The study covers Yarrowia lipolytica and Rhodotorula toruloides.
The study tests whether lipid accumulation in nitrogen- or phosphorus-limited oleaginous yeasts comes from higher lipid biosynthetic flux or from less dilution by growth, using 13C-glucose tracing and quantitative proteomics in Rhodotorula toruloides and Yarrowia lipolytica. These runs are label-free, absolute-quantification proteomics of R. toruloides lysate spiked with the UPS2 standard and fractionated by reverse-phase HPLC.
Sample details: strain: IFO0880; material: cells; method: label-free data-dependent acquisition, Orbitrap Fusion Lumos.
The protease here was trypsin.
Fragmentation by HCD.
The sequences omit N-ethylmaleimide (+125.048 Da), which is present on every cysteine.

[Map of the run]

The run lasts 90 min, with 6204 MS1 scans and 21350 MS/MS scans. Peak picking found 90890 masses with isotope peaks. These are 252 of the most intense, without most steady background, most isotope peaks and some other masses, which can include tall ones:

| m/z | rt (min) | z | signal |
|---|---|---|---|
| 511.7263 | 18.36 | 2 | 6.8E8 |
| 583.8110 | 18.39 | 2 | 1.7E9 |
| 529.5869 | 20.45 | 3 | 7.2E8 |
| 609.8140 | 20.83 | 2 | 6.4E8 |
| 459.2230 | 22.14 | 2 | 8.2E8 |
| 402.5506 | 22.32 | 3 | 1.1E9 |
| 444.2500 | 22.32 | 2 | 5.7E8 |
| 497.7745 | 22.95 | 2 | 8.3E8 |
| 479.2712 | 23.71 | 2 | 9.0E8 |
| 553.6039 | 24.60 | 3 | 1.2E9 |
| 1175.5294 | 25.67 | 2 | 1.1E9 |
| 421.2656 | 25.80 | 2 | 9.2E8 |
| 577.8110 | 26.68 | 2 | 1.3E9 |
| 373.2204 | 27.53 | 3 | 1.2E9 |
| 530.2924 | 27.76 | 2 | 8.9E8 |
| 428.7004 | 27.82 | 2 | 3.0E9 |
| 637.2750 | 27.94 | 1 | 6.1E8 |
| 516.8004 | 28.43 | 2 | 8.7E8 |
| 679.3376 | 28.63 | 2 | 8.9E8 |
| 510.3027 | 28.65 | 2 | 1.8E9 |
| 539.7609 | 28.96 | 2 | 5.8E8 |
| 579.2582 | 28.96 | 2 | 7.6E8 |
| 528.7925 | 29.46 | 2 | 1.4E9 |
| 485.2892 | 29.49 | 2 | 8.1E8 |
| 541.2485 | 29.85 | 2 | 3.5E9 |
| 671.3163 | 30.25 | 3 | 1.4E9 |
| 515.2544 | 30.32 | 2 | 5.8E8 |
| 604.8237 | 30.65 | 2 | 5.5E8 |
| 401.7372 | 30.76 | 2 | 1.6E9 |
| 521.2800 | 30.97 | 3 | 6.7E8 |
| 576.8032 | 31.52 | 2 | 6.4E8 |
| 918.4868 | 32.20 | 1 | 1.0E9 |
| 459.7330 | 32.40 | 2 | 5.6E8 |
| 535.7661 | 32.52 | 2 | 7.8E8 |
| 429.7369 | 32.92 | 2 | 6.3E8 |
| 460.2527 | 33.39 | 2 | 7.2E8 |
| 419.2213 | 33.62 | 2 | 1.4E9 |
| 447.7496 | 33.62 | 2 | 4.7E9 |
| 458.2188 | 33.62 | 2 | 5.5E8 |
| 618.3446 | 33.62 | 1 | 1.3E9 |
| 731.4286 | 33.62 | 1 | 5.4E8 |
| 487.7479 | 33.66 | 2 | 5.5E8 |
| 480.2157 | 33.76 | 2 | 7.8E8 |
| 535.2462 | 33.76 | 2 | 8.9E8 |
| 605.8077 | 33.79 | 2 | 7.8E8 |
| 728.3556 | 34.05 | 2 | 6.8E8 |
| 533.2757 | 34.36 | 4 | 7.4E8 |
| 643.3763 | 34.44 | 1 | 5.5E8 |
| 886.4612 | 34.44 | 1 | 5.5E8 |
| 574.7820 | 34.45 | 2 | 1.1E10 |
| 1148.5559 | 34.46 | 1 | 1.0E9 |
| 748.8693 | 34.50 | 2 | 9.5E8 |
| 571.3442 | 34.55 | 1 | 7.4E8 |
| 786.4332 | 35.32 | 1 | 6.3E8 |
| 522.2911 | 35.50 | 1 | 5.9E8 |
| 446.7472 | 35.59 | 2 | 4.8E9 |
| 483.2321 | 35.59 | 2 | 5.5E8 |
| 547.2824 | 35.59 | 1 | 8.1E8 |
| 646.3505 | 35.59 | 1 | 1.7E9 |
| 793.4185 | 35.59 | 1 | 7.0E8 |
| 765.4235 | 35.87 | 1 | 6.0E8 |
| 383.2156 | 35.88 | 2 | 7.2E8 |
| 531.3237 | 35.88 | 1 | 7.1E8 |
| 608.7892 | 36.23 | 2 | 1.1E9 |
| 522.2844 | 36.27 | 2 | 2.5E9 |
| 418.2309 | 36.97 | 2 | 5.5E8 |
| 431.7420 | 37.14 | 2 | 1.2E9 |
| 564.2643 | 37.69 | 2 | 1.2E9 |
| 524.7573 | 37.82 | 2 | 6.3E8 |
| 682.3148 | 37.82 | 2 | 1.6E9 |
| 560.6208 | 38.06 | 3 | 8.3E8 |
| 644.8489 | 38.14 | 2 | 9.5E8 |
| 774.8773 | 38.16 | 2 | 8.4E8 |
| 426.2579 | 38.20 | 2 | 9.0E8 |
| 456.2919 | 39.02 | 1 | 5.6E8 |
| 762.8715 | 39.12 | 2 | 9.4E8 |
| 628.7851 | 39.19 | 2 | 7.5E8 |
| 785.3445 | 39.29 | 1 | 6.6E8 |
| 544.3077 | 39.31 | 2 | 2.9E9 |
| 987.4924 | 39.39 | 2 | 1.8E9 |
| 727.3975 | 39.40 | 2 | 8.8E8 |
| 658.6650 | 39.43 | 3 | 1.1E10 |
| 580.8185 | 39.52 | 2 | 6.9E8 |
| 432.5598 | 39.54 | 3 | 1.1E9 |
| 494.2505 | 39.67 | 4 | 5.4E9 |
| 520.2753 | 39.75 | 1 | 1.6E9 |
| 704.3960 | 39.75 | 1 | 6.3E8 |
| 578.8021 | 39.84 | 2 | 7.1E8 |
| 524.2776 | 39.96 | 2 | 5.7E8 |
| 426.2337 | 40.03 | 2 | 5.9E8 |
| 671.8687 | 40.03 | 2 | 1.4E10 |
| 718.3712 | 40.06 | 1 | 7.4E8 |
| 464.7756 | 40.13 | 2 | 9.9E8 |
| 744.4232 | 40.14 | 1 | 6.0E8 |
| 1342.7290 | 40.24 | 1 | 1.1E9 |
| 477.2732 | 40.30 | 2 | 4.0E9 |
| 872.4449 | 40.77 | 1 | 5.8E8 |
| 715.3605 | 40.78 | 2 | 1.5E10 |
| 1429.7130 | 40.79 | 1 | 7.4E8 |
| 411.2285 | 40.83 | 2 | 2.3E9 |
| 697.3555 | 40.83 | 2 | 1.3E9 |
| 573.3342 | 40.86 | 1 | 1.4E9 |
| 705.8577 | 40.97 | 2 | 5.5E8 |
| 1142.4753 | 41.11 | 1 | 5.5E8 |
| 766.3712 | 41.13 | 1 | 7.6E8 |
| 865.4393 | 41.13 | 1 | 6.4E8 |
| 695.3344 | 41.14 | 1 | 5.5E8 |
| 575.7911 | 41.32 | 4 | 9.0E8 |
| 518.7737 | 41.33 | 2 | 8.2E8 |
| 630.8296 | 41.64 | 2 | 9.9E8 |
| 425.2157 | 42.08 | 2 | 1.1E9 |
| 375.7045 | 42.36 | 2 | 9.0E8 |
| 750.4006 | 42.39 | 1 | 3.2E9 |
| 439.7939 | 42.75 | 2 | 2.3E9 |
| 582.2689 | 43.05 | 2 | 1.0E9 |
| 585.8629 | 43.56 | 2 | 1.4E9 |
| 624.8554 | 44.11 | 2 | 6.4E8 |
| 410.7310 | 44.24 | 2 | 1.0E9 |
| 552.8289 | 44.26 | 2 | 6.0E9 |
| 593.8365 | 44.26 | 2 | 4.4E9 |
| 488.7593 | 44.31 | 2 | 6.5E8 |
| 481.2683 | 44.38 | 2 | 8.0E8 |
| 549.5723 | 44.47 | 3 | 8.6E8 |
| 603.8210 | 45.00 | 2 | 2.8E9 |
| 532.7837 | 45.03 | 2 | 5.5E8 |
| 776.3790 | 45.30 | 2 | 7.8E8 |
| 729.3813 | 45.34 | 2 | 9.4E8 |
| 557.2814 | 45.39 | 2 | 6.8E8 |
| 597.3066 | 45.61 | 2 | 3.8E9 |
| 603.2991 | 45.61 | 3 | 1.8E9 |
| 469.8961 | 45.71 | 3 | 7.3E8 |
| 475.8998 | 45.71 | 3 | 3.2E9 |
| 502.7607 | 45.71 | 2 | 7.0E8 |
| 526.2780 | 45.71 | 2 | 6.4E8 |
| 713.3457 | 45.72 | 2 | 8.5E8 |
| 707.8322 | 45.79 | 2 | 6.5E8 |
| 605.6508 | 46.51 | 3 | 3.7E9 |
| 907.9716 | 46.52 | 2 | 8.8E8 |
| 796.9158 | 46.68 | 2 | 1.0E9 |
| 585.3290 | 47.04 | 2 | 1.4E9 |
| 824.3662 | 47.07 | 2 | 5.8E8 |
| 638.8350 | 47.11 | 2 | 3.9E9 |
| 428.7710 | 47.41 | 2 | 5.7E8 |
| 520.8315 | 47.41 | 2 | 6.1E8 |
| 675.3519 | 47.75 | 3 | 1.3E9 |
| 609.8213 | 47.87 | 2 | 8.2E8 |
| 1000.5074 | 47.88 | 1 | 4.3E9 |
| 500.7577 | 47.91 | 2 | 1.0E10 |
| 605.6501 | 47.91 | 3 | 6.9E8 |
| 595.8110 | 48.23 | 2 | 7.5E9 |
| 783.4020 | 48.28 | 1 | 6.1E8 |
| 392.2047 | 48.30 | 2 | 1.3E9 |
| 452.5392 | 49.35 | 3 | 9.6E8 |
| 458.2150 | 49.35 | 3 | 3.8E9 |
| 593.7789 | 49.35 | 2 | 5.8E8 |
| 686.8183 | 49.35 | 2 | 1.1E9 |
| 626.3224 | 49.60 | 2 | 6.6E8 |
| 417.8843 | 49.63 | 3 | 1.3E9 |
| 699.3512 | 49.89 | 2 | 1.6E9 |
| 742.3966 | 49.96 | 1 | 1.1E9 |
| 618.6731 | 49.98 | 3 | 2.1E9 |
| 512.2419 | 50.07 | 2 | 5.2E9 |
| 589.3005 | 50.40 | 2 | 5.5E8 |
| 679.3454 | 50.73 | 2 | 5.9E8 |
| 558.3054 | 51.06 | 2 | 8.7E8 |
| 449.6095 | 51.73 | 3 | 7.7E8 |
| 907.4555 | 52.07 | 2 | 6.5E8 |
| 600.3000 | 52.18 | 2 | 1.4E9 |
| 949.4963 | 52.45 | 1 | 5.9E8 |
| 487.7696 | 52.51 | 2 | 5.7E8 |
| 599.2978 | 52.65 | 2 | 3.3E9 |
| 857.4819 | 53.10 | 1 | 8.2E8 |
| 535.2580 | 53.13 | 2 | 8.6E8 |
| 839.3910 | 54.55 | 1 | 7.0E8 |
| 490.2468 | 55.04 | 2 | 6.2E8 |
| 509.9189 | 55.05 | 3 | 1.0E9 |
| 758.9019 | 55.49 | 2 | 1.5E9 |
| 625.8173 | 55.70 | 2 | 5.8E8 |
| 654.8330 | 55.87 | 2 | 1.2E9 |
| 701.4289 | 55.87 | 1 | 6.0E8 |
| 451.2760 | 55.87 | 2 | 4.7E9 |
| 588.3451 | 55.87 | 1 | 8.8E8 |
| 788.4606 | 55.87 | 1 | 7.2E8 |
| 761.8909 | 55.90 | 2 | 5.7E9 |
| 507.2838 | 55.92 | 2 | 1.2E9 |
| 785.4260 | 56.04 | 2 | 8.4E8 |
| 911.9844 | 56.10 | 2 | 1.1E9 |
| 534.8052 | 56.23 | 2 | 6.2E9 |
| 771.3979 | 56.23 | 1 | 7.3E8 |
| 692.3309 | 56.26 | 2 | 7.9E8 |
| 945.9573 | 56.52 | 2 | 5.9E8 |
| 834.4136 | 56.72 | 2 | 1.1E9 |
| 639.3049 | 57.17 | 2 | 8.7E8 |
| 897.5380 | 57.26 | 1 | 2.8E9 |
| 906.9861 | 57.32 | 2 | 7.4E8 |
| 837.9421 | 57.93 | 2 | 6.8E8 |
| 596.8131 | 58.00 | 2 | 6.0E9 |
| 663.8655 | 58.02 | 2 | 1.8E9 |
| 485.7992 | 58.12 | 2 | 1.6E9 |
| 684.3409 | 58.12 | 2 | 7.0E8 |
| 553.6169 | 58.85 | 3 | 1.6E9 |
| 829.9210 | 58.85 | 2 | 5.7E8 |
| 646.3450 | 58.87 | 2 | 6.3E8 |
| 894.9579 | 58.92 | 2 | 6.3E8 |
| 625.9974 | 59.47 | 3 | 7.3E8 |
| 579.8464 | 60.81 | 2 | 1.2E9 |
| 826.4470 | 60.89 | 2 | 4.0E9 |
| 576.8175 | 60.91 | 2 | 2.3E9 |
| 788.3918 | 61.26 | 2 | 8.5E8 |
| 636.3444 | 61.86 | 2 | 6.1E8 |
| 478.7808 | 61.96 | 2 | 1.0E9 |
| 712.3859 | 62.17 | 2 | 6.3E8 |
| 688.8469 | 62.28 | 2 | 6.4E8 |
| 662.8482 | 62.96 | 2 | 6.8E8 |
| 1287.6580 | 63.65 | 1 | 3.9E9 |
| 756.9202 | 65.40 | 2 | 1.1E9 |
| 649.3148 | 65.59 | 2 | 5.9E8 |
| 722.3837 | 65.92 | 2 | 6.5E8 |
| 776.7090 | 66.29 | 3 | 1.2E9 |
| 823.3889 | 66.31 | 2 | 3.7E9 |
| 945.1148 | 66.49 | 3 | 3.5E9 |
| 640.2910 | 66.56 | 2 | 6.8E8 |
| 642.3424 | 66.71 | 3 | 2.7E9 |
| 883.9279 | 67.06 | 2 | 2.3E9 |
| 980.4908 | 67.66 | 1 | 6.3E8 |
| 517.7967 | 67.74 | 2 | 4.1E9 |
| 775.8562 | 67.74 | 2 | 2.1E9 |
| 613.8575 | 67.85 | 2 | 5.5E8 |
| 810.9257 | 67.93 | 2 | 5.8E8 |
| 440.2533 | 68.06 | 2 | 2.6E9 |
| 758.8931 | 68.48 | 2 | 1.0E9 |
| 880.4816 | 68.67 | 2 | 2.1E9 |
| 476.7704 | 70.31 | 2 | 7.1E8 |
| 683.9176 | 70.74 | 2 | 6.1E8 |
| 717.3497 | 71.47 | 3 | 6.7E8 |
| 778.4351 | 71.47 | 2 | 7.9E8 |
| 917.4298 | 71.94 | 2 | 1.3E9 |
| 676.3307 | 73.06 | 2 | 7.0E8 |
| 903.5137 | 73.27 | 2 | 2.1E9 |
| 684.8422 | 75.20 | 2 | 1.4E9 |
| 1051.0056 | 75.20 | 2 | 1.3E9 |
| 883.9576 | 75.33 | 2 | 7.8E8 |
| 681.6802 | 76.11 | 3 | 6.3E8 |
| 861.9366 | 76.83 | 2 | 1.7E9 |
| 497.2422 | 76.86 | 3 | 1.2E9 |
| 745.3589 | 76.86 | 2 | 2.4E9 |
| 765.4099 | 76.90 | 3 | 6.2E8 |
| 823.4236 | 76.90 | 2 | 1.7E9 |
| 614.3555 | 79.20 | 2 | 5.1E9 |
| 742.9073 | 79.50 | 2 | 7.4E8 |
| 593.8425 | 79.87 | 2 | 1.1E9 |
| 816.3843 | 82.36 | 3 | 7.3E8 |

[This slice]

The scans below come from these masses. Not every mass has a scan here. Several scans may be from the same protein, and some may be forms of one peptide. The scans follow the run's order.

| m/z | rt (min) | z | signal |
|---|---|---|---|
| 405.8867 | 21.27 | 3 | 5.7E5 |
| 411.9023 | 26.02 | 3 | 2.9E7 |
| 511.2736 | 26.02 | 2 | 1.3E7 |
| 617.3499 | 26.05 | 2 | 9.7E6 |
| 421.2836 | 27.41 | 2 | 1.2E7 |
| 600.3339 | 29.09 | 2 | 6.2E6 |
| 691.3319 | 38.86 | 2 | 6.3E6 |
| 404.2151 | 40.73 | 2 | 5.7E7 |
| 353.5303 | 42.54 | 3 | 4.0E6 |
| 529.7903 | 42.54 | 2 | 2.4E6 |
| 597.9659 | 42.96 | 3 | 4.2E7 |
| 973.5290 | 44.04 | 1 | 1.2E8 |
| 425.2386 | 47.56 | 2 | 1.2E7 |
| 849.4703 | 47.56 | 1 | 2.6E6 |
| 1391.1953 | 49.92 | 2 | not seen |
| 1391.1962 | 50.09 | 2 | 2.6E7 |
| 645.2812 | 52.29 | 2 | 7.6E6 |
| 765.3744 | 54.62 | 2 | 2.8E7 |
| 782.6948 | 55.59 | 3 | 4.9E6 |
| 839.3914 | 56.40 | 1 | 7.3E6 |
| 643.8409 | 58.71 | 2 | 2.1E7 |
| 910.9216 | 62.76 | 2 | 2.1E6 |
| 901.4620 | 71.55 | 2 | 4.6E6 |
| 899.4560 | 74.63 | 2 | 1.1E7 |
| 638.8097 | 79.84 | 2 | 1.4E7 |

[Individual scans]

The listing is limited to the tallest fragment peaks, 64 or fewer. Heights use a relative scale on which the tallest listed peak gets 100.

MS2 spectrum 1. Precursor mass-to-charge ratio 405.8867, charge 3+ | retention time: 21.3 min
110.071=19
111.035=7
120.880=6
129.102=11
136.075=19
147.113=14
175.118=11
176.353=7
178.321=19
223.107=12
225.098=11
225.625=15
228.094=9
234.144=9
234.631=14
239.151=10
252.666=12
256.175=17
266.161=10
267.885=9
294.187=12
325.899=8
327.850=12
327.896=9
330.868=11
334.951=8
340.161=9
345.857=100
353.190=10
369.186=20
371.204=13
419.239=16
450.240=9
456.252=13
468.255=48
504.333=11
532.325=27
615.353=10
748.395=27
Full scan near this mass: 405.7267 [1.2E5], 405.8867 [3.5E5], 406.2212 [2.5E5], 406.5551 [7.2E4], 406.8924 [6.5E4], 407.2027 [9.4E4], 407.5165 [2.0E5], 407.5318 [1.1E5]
Suggested sequence: VRYLTDPSHK, probability 95%
Peak labels:
147.113 y1
371.204 y3
468.255 y4
234.631 y4²⁺
256.175 b2
419.239 b3
532.325 b4
748.395 b6
129.102 y1-H2O
266.161 y2-H2O
353.190 y3-H2O
450.240 y4-H2O
225.625 y4-H2O²⁺
239.151 b2-NH3
615.353 b5-H2O
225.098 internal SH
110.071 immonium H
136.075 immonium Y

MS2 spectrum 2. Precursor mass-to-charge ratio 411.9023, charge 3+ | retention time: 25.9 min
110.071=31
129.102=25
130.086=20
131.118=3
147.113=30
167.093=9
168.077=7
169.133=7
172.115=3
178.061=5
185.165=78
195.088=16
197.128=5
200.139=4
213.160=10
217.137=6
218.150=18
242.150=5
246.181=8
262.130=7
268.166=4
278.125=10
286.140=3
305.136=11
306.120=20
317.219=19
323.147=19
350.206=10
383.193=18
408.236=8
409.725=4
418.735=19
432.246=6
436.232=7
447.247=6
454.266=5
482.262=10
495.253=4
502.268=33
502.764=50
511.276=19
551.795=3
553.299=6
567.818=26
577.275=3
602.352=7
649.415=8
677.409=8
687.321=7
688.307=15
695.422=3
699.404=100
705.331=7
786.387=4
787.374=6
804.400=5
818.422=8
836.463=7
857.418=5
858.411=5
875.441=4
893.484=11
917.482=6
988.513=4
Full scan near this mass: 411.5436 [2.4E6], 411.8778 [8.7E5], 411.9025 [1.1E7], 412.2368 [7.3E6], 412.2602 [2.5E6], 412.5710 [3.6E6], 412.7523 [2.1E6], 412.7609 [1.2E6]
Suggested sequence: VIQGHPVADVAK, probability 85%; or VLQGHPVADVAK, probability 10%
Peak labels, taking the likeliest candidate:
147.113 y1
218.150 y2
317.219 y3
432.246 y4
602.352 y6
699.404 y7
350.206 y7²⁺
836.463 y8
418.735 y8²⁺
893.484 y9
447.247 y9²⁺
511.276 y10²⁺
567.818 y11²⁺
213.160 b2
917.482 b9
129.102 y1-H2O
130.086 y1-NH3
200.139 y2-H2O
502.268 y10-H2O²⁺
502.764 y10-NH3²⁺
185.165 a2
167.093 internal GH-CO
169.133 internal PV-CO
195.088 internal GH
197.128 internal PV
242.150 internal IQ
268.166 internal PVA
286.140 internal VAD
323.147 internal QGH
383.193 internal PVAD
436.232 internal IQGH
482.262 internal PVADV
553.299 internal PVADVA
110.071 immonium H

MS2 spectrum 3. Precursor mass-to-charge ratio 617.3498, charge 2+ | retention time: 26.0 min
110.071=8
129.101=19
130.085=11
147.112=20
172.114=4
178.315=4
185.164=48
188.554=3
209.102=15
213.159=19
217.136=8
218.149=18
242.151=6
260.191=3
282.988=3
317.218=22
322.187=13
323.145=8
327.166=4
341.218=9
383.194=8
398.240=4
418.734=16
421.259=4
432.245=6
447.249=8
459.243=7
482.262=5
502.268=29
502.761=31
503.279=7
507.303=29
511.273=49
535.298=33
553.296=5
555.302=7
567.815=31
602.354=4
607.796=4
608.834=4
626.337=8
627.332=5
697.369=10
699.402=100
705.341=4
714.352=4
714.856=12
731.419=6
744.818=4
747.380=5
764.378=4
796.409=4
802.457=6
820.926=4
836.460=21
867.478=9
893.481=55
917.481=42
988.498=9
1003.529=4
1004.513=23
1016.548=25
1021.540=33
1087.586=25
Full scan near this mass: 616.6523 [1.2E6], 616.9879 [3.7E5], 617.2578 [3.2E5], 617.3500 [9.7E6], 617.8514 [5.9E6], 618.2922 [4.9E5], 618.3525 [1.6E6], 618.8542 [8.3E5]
The same neutral mass as scan 2, in a different charge state and at about the same time. Recurring here: that scan's y6, y7, y8, y8²⁺, y9, y9²⁺, y10²⁺ and y11²⁺.
Suggested sequence: VIQGHPVADVAK, probability 85%; or VLQGHPVADVAK, probability 10%
Peak labels, taking the likeliest candidate:
147.112 y1
218.149 y2
317.218 y3
432.245 y4
503.279 y5
602.354 y6
699.402 y7
836.460 y8
418.734 y8²⁺
893.481 y9
447.249 y9²⁺
1021.540 y10
511.273 y10²⁺
567.815 y11²⁺
213.159 b2
341.218 b3
398.240 b4
535.298 b5
731.419 b7
802.457 b8
917.481 b9
459.243 b9²⁺
1016.548 b10
1087.586 b11
129.101 y1-H2O
130.085 y1-NH3
1003.529 y10-H2O
1004.513 y10-NH3
502.268 y10-H2O²⁺
502.761 y10-NH3²⁺
185.164 a2
507.303 a5
608.834 precursor-NH3²⁺
242.151 internal IQ
323.145 internal QGH
383.194 internal PVAD
482.262 internal PVADV
553.296 internal PVADVA
110.071 immonium H
Another precursor seems to contribute: AHLVSSSGGNAGLAATHAAR/3 at m/z 616.65, with b2 209.102, b3 322.187, y5 555.302, y6 626.337, y7 697.369, y9 867.478

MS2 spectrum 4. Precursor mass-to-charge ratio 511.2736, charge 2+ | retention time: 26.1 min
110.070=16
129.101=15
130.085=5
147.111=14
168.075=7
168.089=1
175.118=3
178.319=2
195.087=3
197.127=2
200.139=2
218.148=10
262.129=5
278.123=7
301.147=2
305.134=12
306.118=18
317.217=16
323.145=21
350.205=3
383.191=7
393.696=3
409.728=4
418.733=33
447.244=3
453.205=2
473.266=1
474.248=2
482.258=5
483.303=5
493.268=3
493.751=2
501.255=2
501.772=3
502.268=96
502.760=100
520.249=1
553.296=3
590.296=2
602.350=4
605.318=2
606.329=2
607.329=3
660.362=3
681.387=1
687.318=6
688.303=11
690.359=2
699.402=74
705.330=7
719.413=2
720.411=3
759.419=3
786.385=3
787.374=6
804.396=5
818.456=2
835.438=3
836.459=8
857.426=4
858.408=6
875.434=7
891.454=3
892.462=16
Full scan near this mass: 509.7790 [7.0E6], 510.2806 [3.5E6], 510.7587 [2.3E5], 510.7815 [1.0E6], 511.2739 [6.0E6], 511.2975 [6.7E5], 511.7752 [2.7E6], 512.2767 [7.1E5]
Relative to scan 3, the neutral mass is about 212.15 Da lighter. The two peak together, so the shorter may have broken off the longer in the ion source. Recurring here: scan 3's y1, y2, y3, y6, y7, y8, y8²⁺ and y9²⁺. Shifted by that mass: scan 3's b5 to 323.145 (b3 here), b8 to 590.296 (b6 here), b9 to 705.330 (b7 here), b10 to 804.396 (b8 here), b11 to 875.434 (b9 here).
Suggested sequence: QGHPVADVAK, probability 99%
Peak labels:
147.111 y1
218.148 y2
317.217 y3
602.350 y6
699.402 y7
350.205 y7²⁺
836.459 y8
418.733 y8²⁺
447.244 y9²⁺
323.145 b3
590.296 b6
705.330 b7
804.396 b8
875.434 b9
129.101 y1-H2O
130.085 y1-NH3
200.139 y2-H2O
681.387 y7-H2O
818.456 y8-H2O
409.728 y8-H2O²⁺
168.075 b2-H2O
305.134 b3-H2O
306.118 b3-NH3
501.255 b5-H2O
687.318 b7-H2O
688.303 b7-NH3
786.385 b8-H2O
787.374 b8-NH3
393.696 b8-H2O²⁺
857.426 b9-H2O
858.408 b9-NH3
502.268 precursor-H2O²⁺
502.760 precursor-NH3²⁺
195.087 internal GH
197.127 internal PV
383.191 internal PVAD
482.258 internal PVADV
553.296 internal PVADVA
110.070 immonium H

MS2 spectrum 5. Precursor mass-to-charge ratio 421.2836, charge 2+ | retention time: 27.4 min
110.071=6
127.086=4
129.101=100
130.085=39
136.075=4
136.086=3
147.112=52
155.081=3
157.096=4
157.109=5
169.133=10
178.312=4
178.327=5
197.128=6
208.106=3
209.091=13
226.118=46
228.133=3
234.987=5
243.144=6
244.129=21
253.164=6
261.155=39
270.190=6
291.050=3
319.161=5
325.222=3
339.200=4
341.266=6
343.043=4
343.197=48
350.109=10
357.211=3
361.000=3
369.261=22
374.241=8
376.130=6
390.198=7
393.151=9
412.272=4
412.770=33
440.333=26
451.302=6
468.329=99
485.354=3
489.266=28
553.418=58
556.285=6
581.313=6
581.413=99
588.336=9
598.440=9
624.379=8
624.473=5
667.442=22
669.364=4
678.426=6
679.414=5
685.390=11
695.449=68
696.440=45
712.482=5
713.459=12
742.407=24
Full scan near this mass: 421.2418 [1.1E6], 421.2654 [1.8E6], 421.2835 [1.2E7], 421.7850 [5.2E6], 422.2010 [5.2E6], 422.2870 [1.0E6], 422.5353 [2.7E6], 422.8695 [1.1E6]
Suggested sequence: RLVVINK, probability 70%
Peak labels:
147.112 y1
261.155 y2
374.241 y3
270.190 b2
369.261 b3
468.329 b4
581.413 b5
695.449 b6
129.101 y1-H2O
130.085 y1-NH3
243.144 y2-H2O
244.129 y2-NH3
357.211 y3-NH3
253.164 b2-NH3
451.302 b4-NH3
678.426 b6-NH3
341.266 a3
440.333 a4
553.418 a5
412.272 precursor-H2O²⁺
412.770 precursor-NH3²⁺
228.133 internal IN

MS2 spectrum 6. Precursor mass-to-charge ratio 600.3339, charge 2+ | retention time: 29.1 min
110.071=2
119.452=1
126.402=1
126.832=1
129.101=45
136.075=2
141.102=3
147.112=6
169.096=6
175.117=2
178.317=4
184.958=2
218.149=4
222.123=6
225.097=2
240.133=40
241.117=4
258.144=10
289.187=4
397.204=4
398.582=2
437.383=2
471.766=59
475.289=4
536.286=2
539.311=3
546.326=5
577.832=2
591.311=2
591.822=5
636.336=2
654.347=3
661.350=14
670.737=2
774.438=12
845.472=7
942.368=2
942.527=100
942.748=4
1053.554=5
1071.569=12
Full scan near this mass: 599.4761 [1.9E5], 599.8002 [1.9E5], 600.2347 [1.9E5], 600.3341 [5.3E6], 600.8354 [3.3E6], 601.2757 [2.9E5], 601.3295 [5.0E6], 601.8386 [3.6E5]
Suggested sequence: KEPAIDASVAAK, probability 99%
Peak labels:
147.112 y1
218.149 y2
289.187 y3
475.289 y5
546.326 y6
661.350 y7
774.438 y8
845.472 y9
942.527 y10
471.766 y10²⁺
1071.569 y11
536.286 y11²⁺
258.144 b2
539.311 b5
654.347 b6
1053.554 b11
129.101 y1-H2O
240.133 b2-H2O
241.117 b2-NH3
636.336 b6-H2O
591.822 precursor-NH3²⁺
141.102 internal PA-CO
169.096 internal PA

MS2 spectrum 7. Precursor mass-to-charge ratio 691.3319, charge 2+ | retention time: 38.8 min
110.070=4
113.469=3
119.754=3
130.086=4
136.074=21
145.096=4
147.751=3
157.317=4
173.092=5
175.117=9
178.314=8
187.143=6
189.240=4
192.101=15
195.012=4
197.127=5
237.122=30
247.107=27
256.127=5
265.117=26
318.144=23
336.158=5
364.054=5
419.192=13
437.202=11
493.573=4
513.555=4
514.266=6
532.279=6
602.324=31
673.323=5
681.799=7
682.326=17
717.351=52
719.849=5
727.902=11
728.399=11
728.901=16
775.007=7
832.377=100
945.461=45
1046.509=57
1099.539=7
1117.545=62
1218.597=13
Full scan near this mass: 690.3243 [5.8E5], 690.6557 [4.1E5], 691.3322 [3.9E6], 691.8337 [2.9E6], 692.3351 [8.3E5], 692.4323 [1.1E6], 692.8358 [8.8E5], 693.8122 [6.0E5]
Suggested sequence: YTATLDN(deam)GEQIR, probability 95%
Peak labels:
175.117 y1
602.324 y5
717.351 y6
832.377 y7
945.461 y8
1046.509 y9
1117.545 y10
1218.597 y11
265.117 b2
336.158 b3
437.202 b4
1099.539 y10-H2O
247.107 b2-H2O
318.144 b3-H2O
419.192 b4-H2O
532.279 b5-H2O
237.122 a2
682.326 precursor-H2O²⁺
145.096 internal TA-CO
173.092 internal TA
136.074 immonium Y

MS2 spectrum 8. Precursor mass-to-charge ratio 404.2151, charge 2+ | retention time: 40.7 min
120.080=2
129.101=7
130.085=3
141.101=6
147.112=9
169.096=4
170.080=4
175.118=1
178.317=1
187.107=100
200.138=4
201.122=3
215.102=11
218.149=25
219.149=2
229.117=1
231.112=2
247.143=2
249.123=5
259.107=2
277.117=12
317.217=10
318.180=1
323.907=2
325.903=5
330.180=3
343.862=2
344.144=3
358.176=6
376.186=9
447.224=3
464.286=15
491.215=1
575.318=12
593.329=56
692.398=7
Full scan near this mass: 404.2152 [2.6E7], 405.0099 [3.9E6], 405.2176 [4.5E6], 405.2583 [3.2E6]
Suggested sequence: DVEFVAK, probability 99%
Peak labels:
147.112 y1
218.149 y2
317.217 y3
464.286 y4
593.329 y5
692.398 y6
215.102 b2
344.144 b3
491.215 b4
129.101 y1-H2O
130.085 y1-NH3
200.138 y2-H2O
201.122 y2-NH3
575.318 y5-H2O
187.107 a2
219.149 internal FV-CO
229.117 internal VE
247.143 internal FV
249.123 internal EF-CO
259.107 internal EF-H2O
277.117 internal EF
318.180 internal FVA
358.176 internal VEF-H2O
376.186 internal VEF
447.224 internal EFVA
120.080 immonium F

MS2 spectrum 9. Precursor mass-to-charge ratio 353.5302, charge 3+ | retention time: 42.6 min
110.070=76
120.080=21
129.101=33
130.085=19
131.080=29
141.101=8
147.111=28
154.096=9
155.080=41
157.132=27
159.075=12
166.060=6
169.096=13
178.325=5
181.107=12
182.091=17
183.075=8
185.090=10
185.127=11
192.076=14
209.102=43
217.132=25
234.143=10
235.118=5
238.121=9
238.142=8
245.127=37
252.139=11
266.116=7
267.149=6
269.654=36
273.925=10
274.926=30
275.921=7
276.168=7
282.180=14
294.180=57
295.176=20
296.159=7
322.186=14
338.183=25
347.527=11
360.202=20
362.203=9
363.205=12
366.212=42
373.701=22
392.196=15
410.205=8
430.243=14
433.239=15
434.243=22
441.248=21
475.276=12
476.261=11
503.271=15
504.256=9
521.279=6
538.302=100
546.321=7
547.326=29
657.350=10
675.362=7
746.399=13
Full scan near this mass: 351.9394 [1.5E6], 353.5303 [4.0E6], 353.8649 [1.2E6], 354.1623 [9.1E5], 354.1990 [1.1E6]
Suggested sequence: QALAHPFFK, probability 99%
Peak labels:
147.111 y1
294.180 y2
441.248 y3
538.302 y4
269.654 y4²⁺
675.362 y5
338.183 y5²⁺
746.399 y6
373.701 y6²⁺
430.243 y7²⁺
521.279 b5
129.101 y1-H2O
130.085 y1-NH3
276.168 y2-H2O
182.091 b2-H2O
183.075 b2-NH3
295.176 b3-H2O
296.159 b3-NH3
366.212 b4-H2O
503.271 b5-H2O
504.256 b5-NH3
252.139 b5-H2O²⁺
347.527 precursor-H2O³⁺
157.132 internal AL-CO
181.107 internal AH-CO
185.127 internal AL
209.102 internal AH
217.132 internal PF-CO
235.118 internal HP
245.127 internal PF
322.186 internal LAH
392.196 internal PFF
110.070 immonium H
120.080 immonium F

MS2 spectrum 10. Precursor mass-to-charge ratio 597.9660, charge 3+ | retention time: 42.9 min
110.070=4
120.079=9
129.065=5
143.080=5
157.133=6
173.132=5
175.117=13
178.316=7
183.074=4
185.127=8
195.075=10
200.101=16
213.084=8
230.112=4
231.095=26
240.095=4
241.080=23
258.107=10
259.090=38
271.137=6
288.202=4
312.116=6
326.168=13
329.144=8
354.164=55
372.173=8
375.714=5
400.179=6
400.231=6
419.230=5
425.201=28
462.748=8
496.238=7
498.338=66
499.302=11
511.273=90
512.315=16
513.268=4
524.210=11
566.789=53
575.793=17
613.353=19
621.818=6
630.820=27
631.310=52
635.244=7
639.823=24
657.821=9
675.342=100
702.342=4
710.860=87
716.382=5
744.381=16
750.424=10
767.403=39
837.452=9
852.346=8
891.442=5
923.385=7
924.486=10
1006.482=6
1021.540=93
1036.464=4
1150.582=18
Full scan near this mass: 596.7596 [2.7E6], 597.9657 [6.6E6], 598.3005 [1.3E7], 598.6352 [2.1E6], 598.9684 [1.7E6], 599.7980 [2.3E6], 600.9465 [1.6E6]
Suggested sequence: EELAAQEPSSHDPILR, probability 99%
Peak labels:
175.117 y1
288.202 y2
498.338 y4
750.424 y6
375.714 y6²⁺
837.452 y7
419.230 y7²⁺
924.486 y8
462.748 y8²⁺
1021.540 y9
511.273 y9²⁺
1150.582 y10
575.793 y10²⁺
639.823 y11²⁺
675.342 y12²⁺
710.860 y13²⁺
767.403 y14²⁺
259.090 b2
372.173 b3
566.789 y10-H2O²⁺
630.820 y11-H2O²⁺
631.310 y11-NH3²⁺
702.342 y13-NH3²⁺
241.080 b2-H2O
354.164 b3-H2O
425.201 b4-H2O
496.238 b5-H2O
231.095 a2
143.080 internal AA
157.133 internal LA-CO
185.127 internal LA
200.101 internal AQ
213.084 internal DP
230.112 internal QE-CO
240.095 internal QE-H2O
258.107 internal QE
271.137 internal AAQ
326.168 internal DPI
329.144 internal AQE
400.179 internal AAQE
524.210 internal PSSHD
110.070 immonium H

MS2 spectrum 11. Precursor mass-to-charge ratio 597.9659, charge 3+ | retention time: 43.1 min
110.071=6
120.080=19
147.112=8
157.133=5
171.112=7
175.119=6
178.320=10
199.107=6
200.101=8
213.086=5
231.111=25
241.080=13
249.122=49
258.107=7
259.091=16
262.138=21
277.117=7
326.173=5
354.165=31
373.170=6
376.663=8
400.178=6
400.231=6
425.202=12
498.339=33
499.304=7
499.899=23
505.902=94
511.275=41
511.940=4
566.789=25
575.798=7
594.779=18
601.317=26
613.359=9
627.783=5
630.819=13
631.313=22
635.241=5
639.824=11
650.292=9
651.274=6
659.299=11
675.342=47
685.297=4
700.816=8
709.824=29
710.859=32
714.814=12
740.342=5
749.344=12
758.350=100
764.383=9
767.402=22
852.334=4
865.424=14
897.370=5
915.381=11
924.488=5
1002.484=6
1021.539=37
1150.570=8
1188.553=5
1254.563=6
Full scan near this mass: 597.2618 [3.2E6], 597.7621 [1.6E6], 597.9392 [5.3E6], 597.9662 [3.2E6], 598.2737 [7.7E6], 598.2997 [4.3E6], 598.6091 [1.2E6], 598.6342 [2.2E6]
The same precursor as scan 10 and at about the same time. Recurring here: that scan's y8, y9, y9²⁺, y10²⁺, y11²⁺, y12²⁺, y13²⁺ and y14²⁺.
Suggested sequence: EELAAQEPSSHDPILR, probability 99%
Peak labels:
175.119 y1
498.339 y4
613.359 y5
924.488 y8
1021.539 y9
511.275 y9²⁺
575.798 y10²⁺
639.824 y11²⁺
675.342 y12²⁺
710.859 y13²⁺
767.402 y14²⁺
511.940 y14³⁺
259.091 b2
566.789 y10-H2O²⁺
630.819 y11-H2O²⁺
631.313 y11-NH3²⁺
241.080 b2-H2O
354.165 b3-H2O
425.202 b4-H2O
400.178 internal AAQE
110.071 immonium H

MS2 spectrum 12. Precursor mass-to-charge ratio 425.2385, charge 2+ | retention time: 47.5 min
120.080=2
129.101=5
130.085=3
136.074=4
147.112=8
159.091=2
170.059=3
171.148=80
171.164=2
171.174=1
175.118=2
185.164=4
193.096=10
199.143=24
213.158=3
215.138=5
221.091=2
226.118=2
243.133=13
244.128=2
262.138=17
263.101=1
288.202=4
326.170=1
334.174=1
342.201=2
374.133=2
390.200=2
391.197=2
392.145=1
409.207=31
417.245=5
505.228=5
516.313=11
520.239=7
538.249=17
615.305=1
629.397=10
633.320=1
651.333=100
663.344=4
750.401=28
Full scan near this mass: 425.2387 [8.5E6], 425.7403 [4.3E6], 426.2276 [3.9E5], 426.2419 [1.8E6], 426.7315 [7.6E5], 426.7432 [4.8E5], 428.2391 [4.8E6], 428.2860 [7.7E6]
Suggested sequence: VVLEFDK, probability 99%
Peak labels:
147.112 y1
262.138 y2
409.207 y3
538.249 y4
651.333 y5
326.170 y5²⁺
750.401 y6
199.143 b2
129.101 y1-H2O
130.085 y1-NH3
244.128 y2-H2O
391.197 y3-H2O
520.239 y4-H2O
633.320 y5-H2O
171.148 a2
185.164 internal VL-CO
213.158 internal VL
215.138 internal LE-CO
243.133 internal LE
263.101 internal FD
342.201 internal VLE
374.133 internal EFD-H2O
390.200 internal LEF
392.145 internal EFD
505.228 internal LEFD
120.080 immonium F

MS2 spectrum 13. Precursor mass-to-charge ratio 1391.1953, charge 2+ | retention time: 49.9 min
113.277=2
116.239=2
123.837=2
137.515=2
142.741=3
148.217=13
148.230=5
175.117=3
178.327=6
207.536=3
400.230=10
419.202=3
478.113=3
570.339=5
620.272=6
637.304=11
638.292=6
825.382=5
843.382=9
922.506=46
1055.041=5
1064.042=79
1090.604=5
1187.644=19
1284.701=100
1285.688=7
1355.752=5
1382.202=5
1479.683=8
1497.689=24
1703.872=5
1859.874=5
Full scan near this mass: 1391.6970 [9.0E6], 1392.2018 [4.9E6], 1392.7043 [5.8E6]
Suggested sequence: GANGGGLGAPPASASSSSAPPPAPPSAGLPQR, probability 90%
Peak labels:
175.117 y1
400.230 y3
570.339 y5
922.506 y9
1090.604 y11
1187.644 y12
1284.701 y13
1355.752 y14
1703.872 y18
1064.042 y23²⁺
1497.689 b19
1859.874 b23
1055.041 y23-H2O²⁺
637.304 b9-H2O
638.292 b9-NH3
1479.683 b19-H2O
1382.202 precursor-H2O²⁺

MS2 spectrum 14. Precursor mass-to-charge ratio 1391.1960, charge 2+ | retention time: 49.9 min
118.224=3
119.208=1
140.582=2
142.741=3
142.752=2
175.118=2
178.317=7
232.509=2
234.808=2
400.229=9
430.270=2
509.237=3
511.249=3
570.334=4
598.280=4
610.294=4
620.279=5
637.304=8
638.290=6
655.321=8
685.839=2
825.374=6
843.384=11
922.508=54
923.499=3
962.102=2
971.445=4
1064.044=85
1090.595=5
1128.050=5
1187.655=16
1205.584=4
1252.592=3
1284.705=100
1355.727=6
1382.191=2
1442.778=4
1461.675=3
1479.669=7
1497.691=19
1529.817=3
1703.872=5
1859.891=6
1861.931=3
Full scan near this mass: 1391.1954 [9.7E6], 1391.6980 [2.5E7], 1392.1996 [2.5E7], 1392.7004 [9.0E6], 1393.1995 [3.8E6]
The same precursor as scan 13 and at about the same time. Recurring here: scan 13's y5, y9, y11, y12, y13, y14, y18 and y23²⁺.
Suggested sequence: GANGGGLGAPPASASSSSAPPPAPPSAGLPQR, probability 90%
Peak labels:
175.118 y1
400.229 y3
570.334 y5
922.508 y9
1090.595 y11
1187.655 y12
1284.705 y13
1355.727 y14
1442.778 y15
1529.817 y16
1703.872 y18
1861.931 y20
1064.044 y23²⁺
655.321 b9
1252.592 b16
1497.691 b19
1859.891 b23
509.237 b7-H2O
637.304 b9-H2O
638.290 b9-NH3
1479.669 b19-H2O
1382.191 precursor-H2O²⁺
511.249 internal PPASAS

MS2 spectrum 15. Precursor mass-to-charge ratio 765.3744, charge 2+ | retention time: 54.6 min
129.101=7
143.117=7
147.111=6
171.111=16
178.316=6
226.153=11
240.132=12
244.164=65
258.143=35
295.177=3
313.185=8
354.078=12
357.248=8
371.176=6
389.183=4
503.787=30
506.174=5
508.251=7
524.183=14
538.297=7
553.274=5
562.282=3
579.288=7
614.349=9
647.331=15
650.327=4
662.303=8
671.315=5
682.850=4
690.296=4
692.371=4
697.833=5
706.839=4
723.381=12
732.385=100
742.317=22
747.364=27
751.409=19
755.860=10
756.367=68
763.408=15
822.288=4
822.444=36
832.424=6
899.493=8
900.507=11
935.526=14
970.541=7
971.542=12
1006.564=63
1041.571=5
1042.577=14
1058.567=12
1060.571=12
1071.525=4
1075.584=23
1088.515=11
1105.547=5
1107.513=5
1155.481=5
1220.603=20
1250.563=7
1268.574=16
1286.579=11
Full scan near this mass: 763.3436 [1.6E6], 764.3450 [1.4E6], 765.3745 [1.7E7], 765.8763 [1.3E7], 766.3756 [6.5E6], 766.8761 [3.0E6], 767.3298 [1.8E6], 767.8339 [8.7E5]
Suggested sequence: none found

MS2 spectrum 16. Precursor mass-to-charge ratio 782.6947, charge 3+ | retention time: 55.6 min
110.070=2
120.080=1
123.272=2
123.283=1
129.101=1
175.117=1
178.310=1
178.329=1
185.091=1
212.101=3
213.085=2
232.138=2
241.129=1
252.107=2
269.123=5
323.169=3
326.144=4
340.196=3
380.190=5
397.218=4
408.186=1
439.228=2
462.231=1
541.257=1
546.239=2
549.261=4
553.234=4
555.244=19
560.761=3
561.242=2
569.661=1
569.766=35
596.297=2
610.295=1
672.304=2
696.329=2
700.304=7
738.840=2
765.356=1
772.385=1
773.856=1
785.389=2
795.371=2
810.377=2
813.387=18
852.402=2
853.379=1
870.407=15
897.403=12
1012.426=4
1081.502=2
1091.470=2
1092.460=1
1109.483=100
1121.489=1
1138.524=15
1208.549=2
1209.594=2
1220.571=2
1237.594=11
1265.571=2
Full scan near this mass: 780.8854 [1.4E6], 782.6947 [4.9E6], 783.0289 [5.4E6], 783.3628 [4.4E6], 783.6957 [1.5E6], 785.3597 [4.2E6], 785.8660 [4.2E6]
Suggested sequence: HNTAEFLGPNGVPDSNFSTEGR, probability 99%
Peak labels:
175.117 y1
232.138 y2
462.231 y4
549.261 y5
696.329 y6
810.377 y7
897.403 y8
1012.426 y9
1109.483 y10
555.244 y10²⁺
1208.549 y11
1265.571 y12
738.840 y14²⁺
252.107 b2
553.234 b5
700.304 b6
813.387 b7
870.407 b8
1081.502 b10
541.257 b10²⁺
1138.524 b11
569.766 b11²⁺
1237.594 b12
1091.470 y10-H2O
1092.460 y10-NH3
546.239 y10-H2O²⁺
795.371 b7-H2O
852.402 b8-H2O
853.379 b8-NH3
1121.489 b11-NH3
560.761 b11-H2O²⁺
1220.571 b12-NH3
610.295 b12-H2O²⁺
672.304 a6
785.389 a7
1209.594 a12
185.091 internal PD-CO
212.101 internal PN
213.085 internal PD
269.123 internal GPN
326.144 internal GPNG
110.070 immonium H
120.080 immonium F

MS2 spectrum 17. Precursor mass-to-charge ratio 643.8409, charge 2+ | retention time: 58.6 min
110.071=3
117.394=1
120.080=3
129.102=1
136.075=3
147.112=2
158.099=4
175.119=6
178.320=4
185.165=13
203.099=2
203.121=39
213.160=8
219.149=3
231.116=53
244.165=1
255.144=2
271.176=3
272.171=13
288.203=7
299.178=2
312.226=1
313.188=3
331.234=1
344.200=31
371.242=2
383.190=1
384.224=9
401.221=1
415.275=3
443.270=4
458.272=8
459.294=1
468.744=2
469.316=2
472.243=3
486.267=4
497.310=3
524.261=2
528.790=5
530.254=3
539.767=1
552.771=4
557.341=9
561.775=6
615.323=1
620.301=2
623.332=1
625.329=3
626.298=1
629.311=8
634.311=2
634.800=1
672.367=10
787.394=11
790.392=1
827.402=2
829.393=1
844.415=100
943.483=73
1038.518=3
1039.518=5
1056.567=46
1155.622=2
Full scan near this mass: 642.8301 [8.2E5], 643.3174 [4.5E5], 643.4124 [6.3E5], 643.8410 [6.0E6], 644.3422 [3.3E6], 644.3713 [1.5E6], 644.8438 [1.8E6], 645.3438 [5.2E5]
Suggested sequence: MVIVGDDVSVPR, probability 99%
Peak labels:
175.119 y1
272.171 y2
371.242 y3
458.272 y4
557.341 y5
672.367 y6
787.394 y7
844.415 y8
943.483 y9
472.243 y9²⁺
1056.567 y10
528.790 y10²⁺
231.116 b2
344.200 b3
443.270 b4
615.323 b6
255.144 y2-NH3
203.121 a2
415.275 a4
185.165 internal VI-CO
213.160 internal VI
312.226 internal VIV

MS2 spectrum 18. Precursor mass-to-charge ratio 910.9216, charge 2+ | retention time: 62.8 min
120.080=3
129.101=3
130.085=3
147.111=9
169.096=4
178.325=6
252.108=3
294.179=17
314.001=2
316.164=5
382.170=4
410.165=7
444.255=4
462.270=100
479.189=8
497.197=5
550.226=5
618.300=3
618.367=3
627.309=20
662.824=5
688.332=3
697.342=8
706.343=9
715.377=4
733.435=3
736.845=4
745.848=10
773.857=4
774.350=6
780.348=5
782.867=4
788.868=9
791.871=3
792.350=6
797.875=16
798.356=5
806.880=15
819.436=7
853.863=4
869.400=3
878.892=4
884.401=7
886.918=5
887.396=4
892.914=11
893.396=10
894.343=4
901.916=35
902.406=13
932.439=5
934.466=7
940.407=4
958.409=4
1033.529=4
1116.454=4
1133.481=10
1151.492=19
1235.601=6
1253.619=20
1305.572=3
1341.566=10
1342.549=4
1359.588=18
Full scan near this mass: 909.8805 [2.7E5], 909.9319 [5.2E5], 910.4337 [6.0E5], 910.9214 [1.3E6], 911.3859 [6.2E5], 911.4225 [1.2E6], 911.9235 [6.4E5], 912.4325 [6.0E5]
Suggested sequence: not identified

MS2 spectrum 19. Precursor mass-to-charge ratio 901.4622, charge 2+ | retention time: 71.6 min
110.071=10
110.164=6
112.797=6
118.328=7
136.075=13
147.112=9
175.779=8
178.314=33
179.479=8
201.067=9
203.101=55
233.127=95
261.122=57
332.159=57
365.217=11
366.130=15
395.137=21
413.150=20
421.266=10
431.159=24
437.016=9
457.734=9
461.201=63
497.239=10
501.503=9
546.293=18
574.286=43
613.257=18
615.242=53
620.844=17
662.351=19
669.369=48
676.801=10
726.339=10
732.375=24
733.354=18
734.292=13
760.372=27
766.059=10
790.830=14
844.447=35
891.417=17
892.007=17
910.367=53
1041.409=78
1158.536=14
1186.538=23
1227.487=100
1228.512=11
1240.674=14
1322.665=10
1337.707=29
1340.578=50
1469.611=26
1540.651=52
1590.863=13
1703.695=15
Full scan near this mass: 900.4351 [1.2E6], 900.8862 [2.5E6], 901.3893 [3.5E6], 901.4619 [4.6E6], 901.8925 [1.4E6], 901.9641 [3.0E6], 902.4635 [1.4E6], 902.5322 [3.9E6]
Suggested sequence: unassigned

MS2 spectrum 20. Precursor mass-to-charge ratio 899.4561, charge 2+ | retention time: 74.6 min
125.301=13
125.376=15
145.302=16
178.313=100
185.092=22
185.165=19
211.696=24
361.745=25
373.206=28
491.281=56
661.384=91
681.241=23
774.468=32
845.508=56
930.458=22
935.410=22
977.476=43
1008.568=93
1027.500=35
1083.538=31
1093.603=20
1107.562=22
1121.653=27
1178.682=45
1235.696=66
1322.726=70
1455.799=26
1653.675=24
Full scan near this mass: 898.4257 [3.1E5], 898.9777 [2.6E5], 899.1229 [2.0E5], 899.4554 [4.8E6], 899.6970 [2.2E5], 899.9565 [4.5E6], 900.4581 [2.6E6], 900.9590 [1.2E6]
Suggested sequence: EMGGTSGGLYAIGLSGLSK, probability 99%
Peak labels:
491.281 y5
661.384 y7
774.468 y8
845.508 y9
1008.568 y10
1121.653 y11
1178.682 y12
1235.696 y13
1322.726 y14

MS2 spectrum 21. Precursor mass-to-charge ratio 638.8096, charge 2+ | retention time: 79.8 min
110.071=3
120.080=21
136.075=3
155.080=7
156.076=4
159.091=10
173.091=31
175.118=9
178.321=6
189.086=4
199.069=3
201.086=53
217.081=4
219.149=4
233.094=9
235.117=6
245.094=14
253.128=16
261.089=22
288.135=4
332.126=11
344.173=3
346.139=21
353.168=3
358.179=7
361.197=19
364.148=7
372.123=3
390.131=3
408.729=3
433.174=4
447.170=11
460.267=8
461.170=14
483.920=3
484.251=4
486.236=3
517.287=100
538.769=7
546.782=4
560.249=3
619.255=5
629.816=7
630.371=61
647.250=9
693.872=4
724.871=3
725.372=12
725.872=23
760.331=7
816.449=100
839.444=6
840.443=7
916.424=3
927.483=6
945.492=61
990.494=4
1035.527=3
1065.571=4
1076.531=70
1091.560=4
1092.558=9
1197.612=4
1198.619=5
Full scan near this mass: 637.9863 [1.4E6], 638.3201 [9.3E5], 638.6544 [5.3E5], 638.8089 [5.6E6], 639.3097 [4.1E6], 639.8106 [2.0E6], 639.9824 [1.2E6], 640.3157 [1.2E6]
Suggested sequence: AEMEWLGVWR, probability 99%
Peak labels:
175.118 y1
361.197 y2
460.267 y3
517.287 y4
630.371 y5
816.449 y6
408.729 y6²⁺
945.492 y7
1076.531 y8
538.769 y8²⁺
201.086 b2
332.126 b3
461.170 b4
647.250 b5
760.331 b6
916.424 b8
344.173 y2-NH3
927.483 y7-H2O
173.091 a2
433.174 a4
619.255 a5
233.094 internal EM-CO
261.089 internal EM
372.123 internal EME-H2O
390.131 internal EME
447.170 internal MEW
486.236 internal EWLG
560.249 internal MEWL
159.091 immonium W

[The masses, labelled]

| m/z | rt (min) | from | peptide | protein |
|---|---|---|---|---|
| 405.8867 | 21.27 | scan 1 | VRYLTDPSHK | Pre-mRNA processing factor 3 (PRP3)-domain containing protein (A0A2T0AEI5) |
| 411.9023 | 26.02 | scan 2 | VIQGHPVADVAK | Uncharacterized protein (A0A2T0AAW8) |
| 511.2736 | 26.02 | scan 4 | QGHPVADVAK | Uncharacterized protein (A0A2T0AAW8) |
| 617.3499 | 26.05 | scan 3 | VIQGHPVADVAK | Uncharacterized protein (A0A2T0AAW8) |
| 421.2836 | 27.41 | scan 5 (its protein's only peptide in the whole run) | RLVVINK (uncertain) | Proteophosphoglycan ppg4 (A0A2S9ZYB9), if the peptide is right (rests on one peptide) |
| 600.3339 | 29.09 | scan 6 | KEPAIDASVAAK | Pre-mRNA processing factor 3 (PRP3)-domain containing protein (A0A2T0AEI5) |
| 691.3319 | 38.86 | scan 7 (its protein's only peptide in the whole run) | YTATLDN(deam)GEQIR | DUF6534 domain-containing protein (A0A2S9ZXJ4) (rests on one peptide) |
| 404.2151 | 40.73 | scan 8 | DVEFVAK | Glycerone kinase (A0A511K9T1) |
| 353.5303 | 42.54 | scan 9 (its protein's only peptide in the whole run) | QALAHPFFK | Protein kinase-like domain-containing protein (A0A0K3CIG7) (rests on one peptide) |
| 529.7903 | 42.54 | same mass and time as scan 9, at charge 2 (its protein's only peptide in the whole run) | QALAHPFFK | Protein kinase-like domain-containing protein (A0A0K3CIG7) (rests on one peptide) |
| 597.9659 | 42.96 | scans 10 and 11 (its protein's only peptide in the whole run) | EELAAQEPSSHDPILR | Arrestin-like N-terminal domain-containing protein (A0A2T0AH72) (rests on one peptide) |
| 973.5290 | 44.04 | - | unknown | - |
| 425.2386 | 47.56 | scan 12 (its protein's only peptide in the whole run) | VVLEFDK | non-specific serine/threonine protein kinase (A0A511KAG9) (rests on one peptide) |
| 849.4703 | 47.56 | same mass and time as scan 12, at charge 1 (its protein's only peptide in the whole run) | VVLEFDK | non-specific serine/threonine protein kinase (A0A511KAG9) (rests on one peptide) |
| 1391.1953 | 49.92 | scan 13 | GANGGGLGAPPASASSSSAPPPAPPSAGLPQR | Pre-mRNA processing factor 3 (PRP3)-domain containing protein (A0A2T0AEI5) |
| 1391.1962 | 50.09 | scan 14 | GANGGGLGAPPASASSSSAPPPAPPSAGLPQR | Pre-mRNA processing factor 3 (PRP3)-domain containing protein (A0A2T0AEI5) |
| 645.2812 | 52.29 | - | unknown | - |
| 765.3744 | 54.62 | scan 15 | unknown | - |
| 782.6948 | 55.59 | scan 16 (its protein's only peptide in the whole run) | HNTAEFLGPNGVPDSNFSTEGR | FGENESH: predicted gene_3.546 protein (A0A0K3C905) (rests on one peptide) |
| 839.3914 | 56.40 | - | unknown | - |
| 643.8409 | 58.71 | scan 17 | MVIVGDDVSVPR | Glycerone kinase (A0A511K9T1) |
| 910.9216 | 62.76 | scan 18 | unknown | - |
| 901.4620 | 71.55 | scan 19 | unknown | - |
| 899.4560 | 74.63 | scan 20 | EMGGTSGGLYAIGLSGLSK | Glycerone kinase (A0A511K9T1) |
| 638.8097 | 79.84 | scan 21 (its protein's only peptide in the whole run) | AEMEWLGVWR | Proteophosphoglycan 5 (A0A0K3CN60) (rests on one peptide) |

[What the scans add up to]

- Scans 1, 6, 13 and 14: 3 peptides of Pre-mRNA processing factor 3 (PRP3)-domain containing protein (AAT19DRAFT_13441, A0A2T0AEI5). These scans cover residues 76-107, 165-176 and 487-496 of its 642 residues.
- Scans 2, 3 and 4: 2 peptides of Uncharacterized protein (AAT19DRAFT_14177, A0A2T0AAW8). These scans cover residues 220-231 of its 426 residues.
- Scans 8, 17 and 20: 3 peptides of Glycerone kinase (Rt10032_c01g0231, A0A511K9T1). These scans cover residues 130-141, 174-180 and 472-490 of its 616 residues.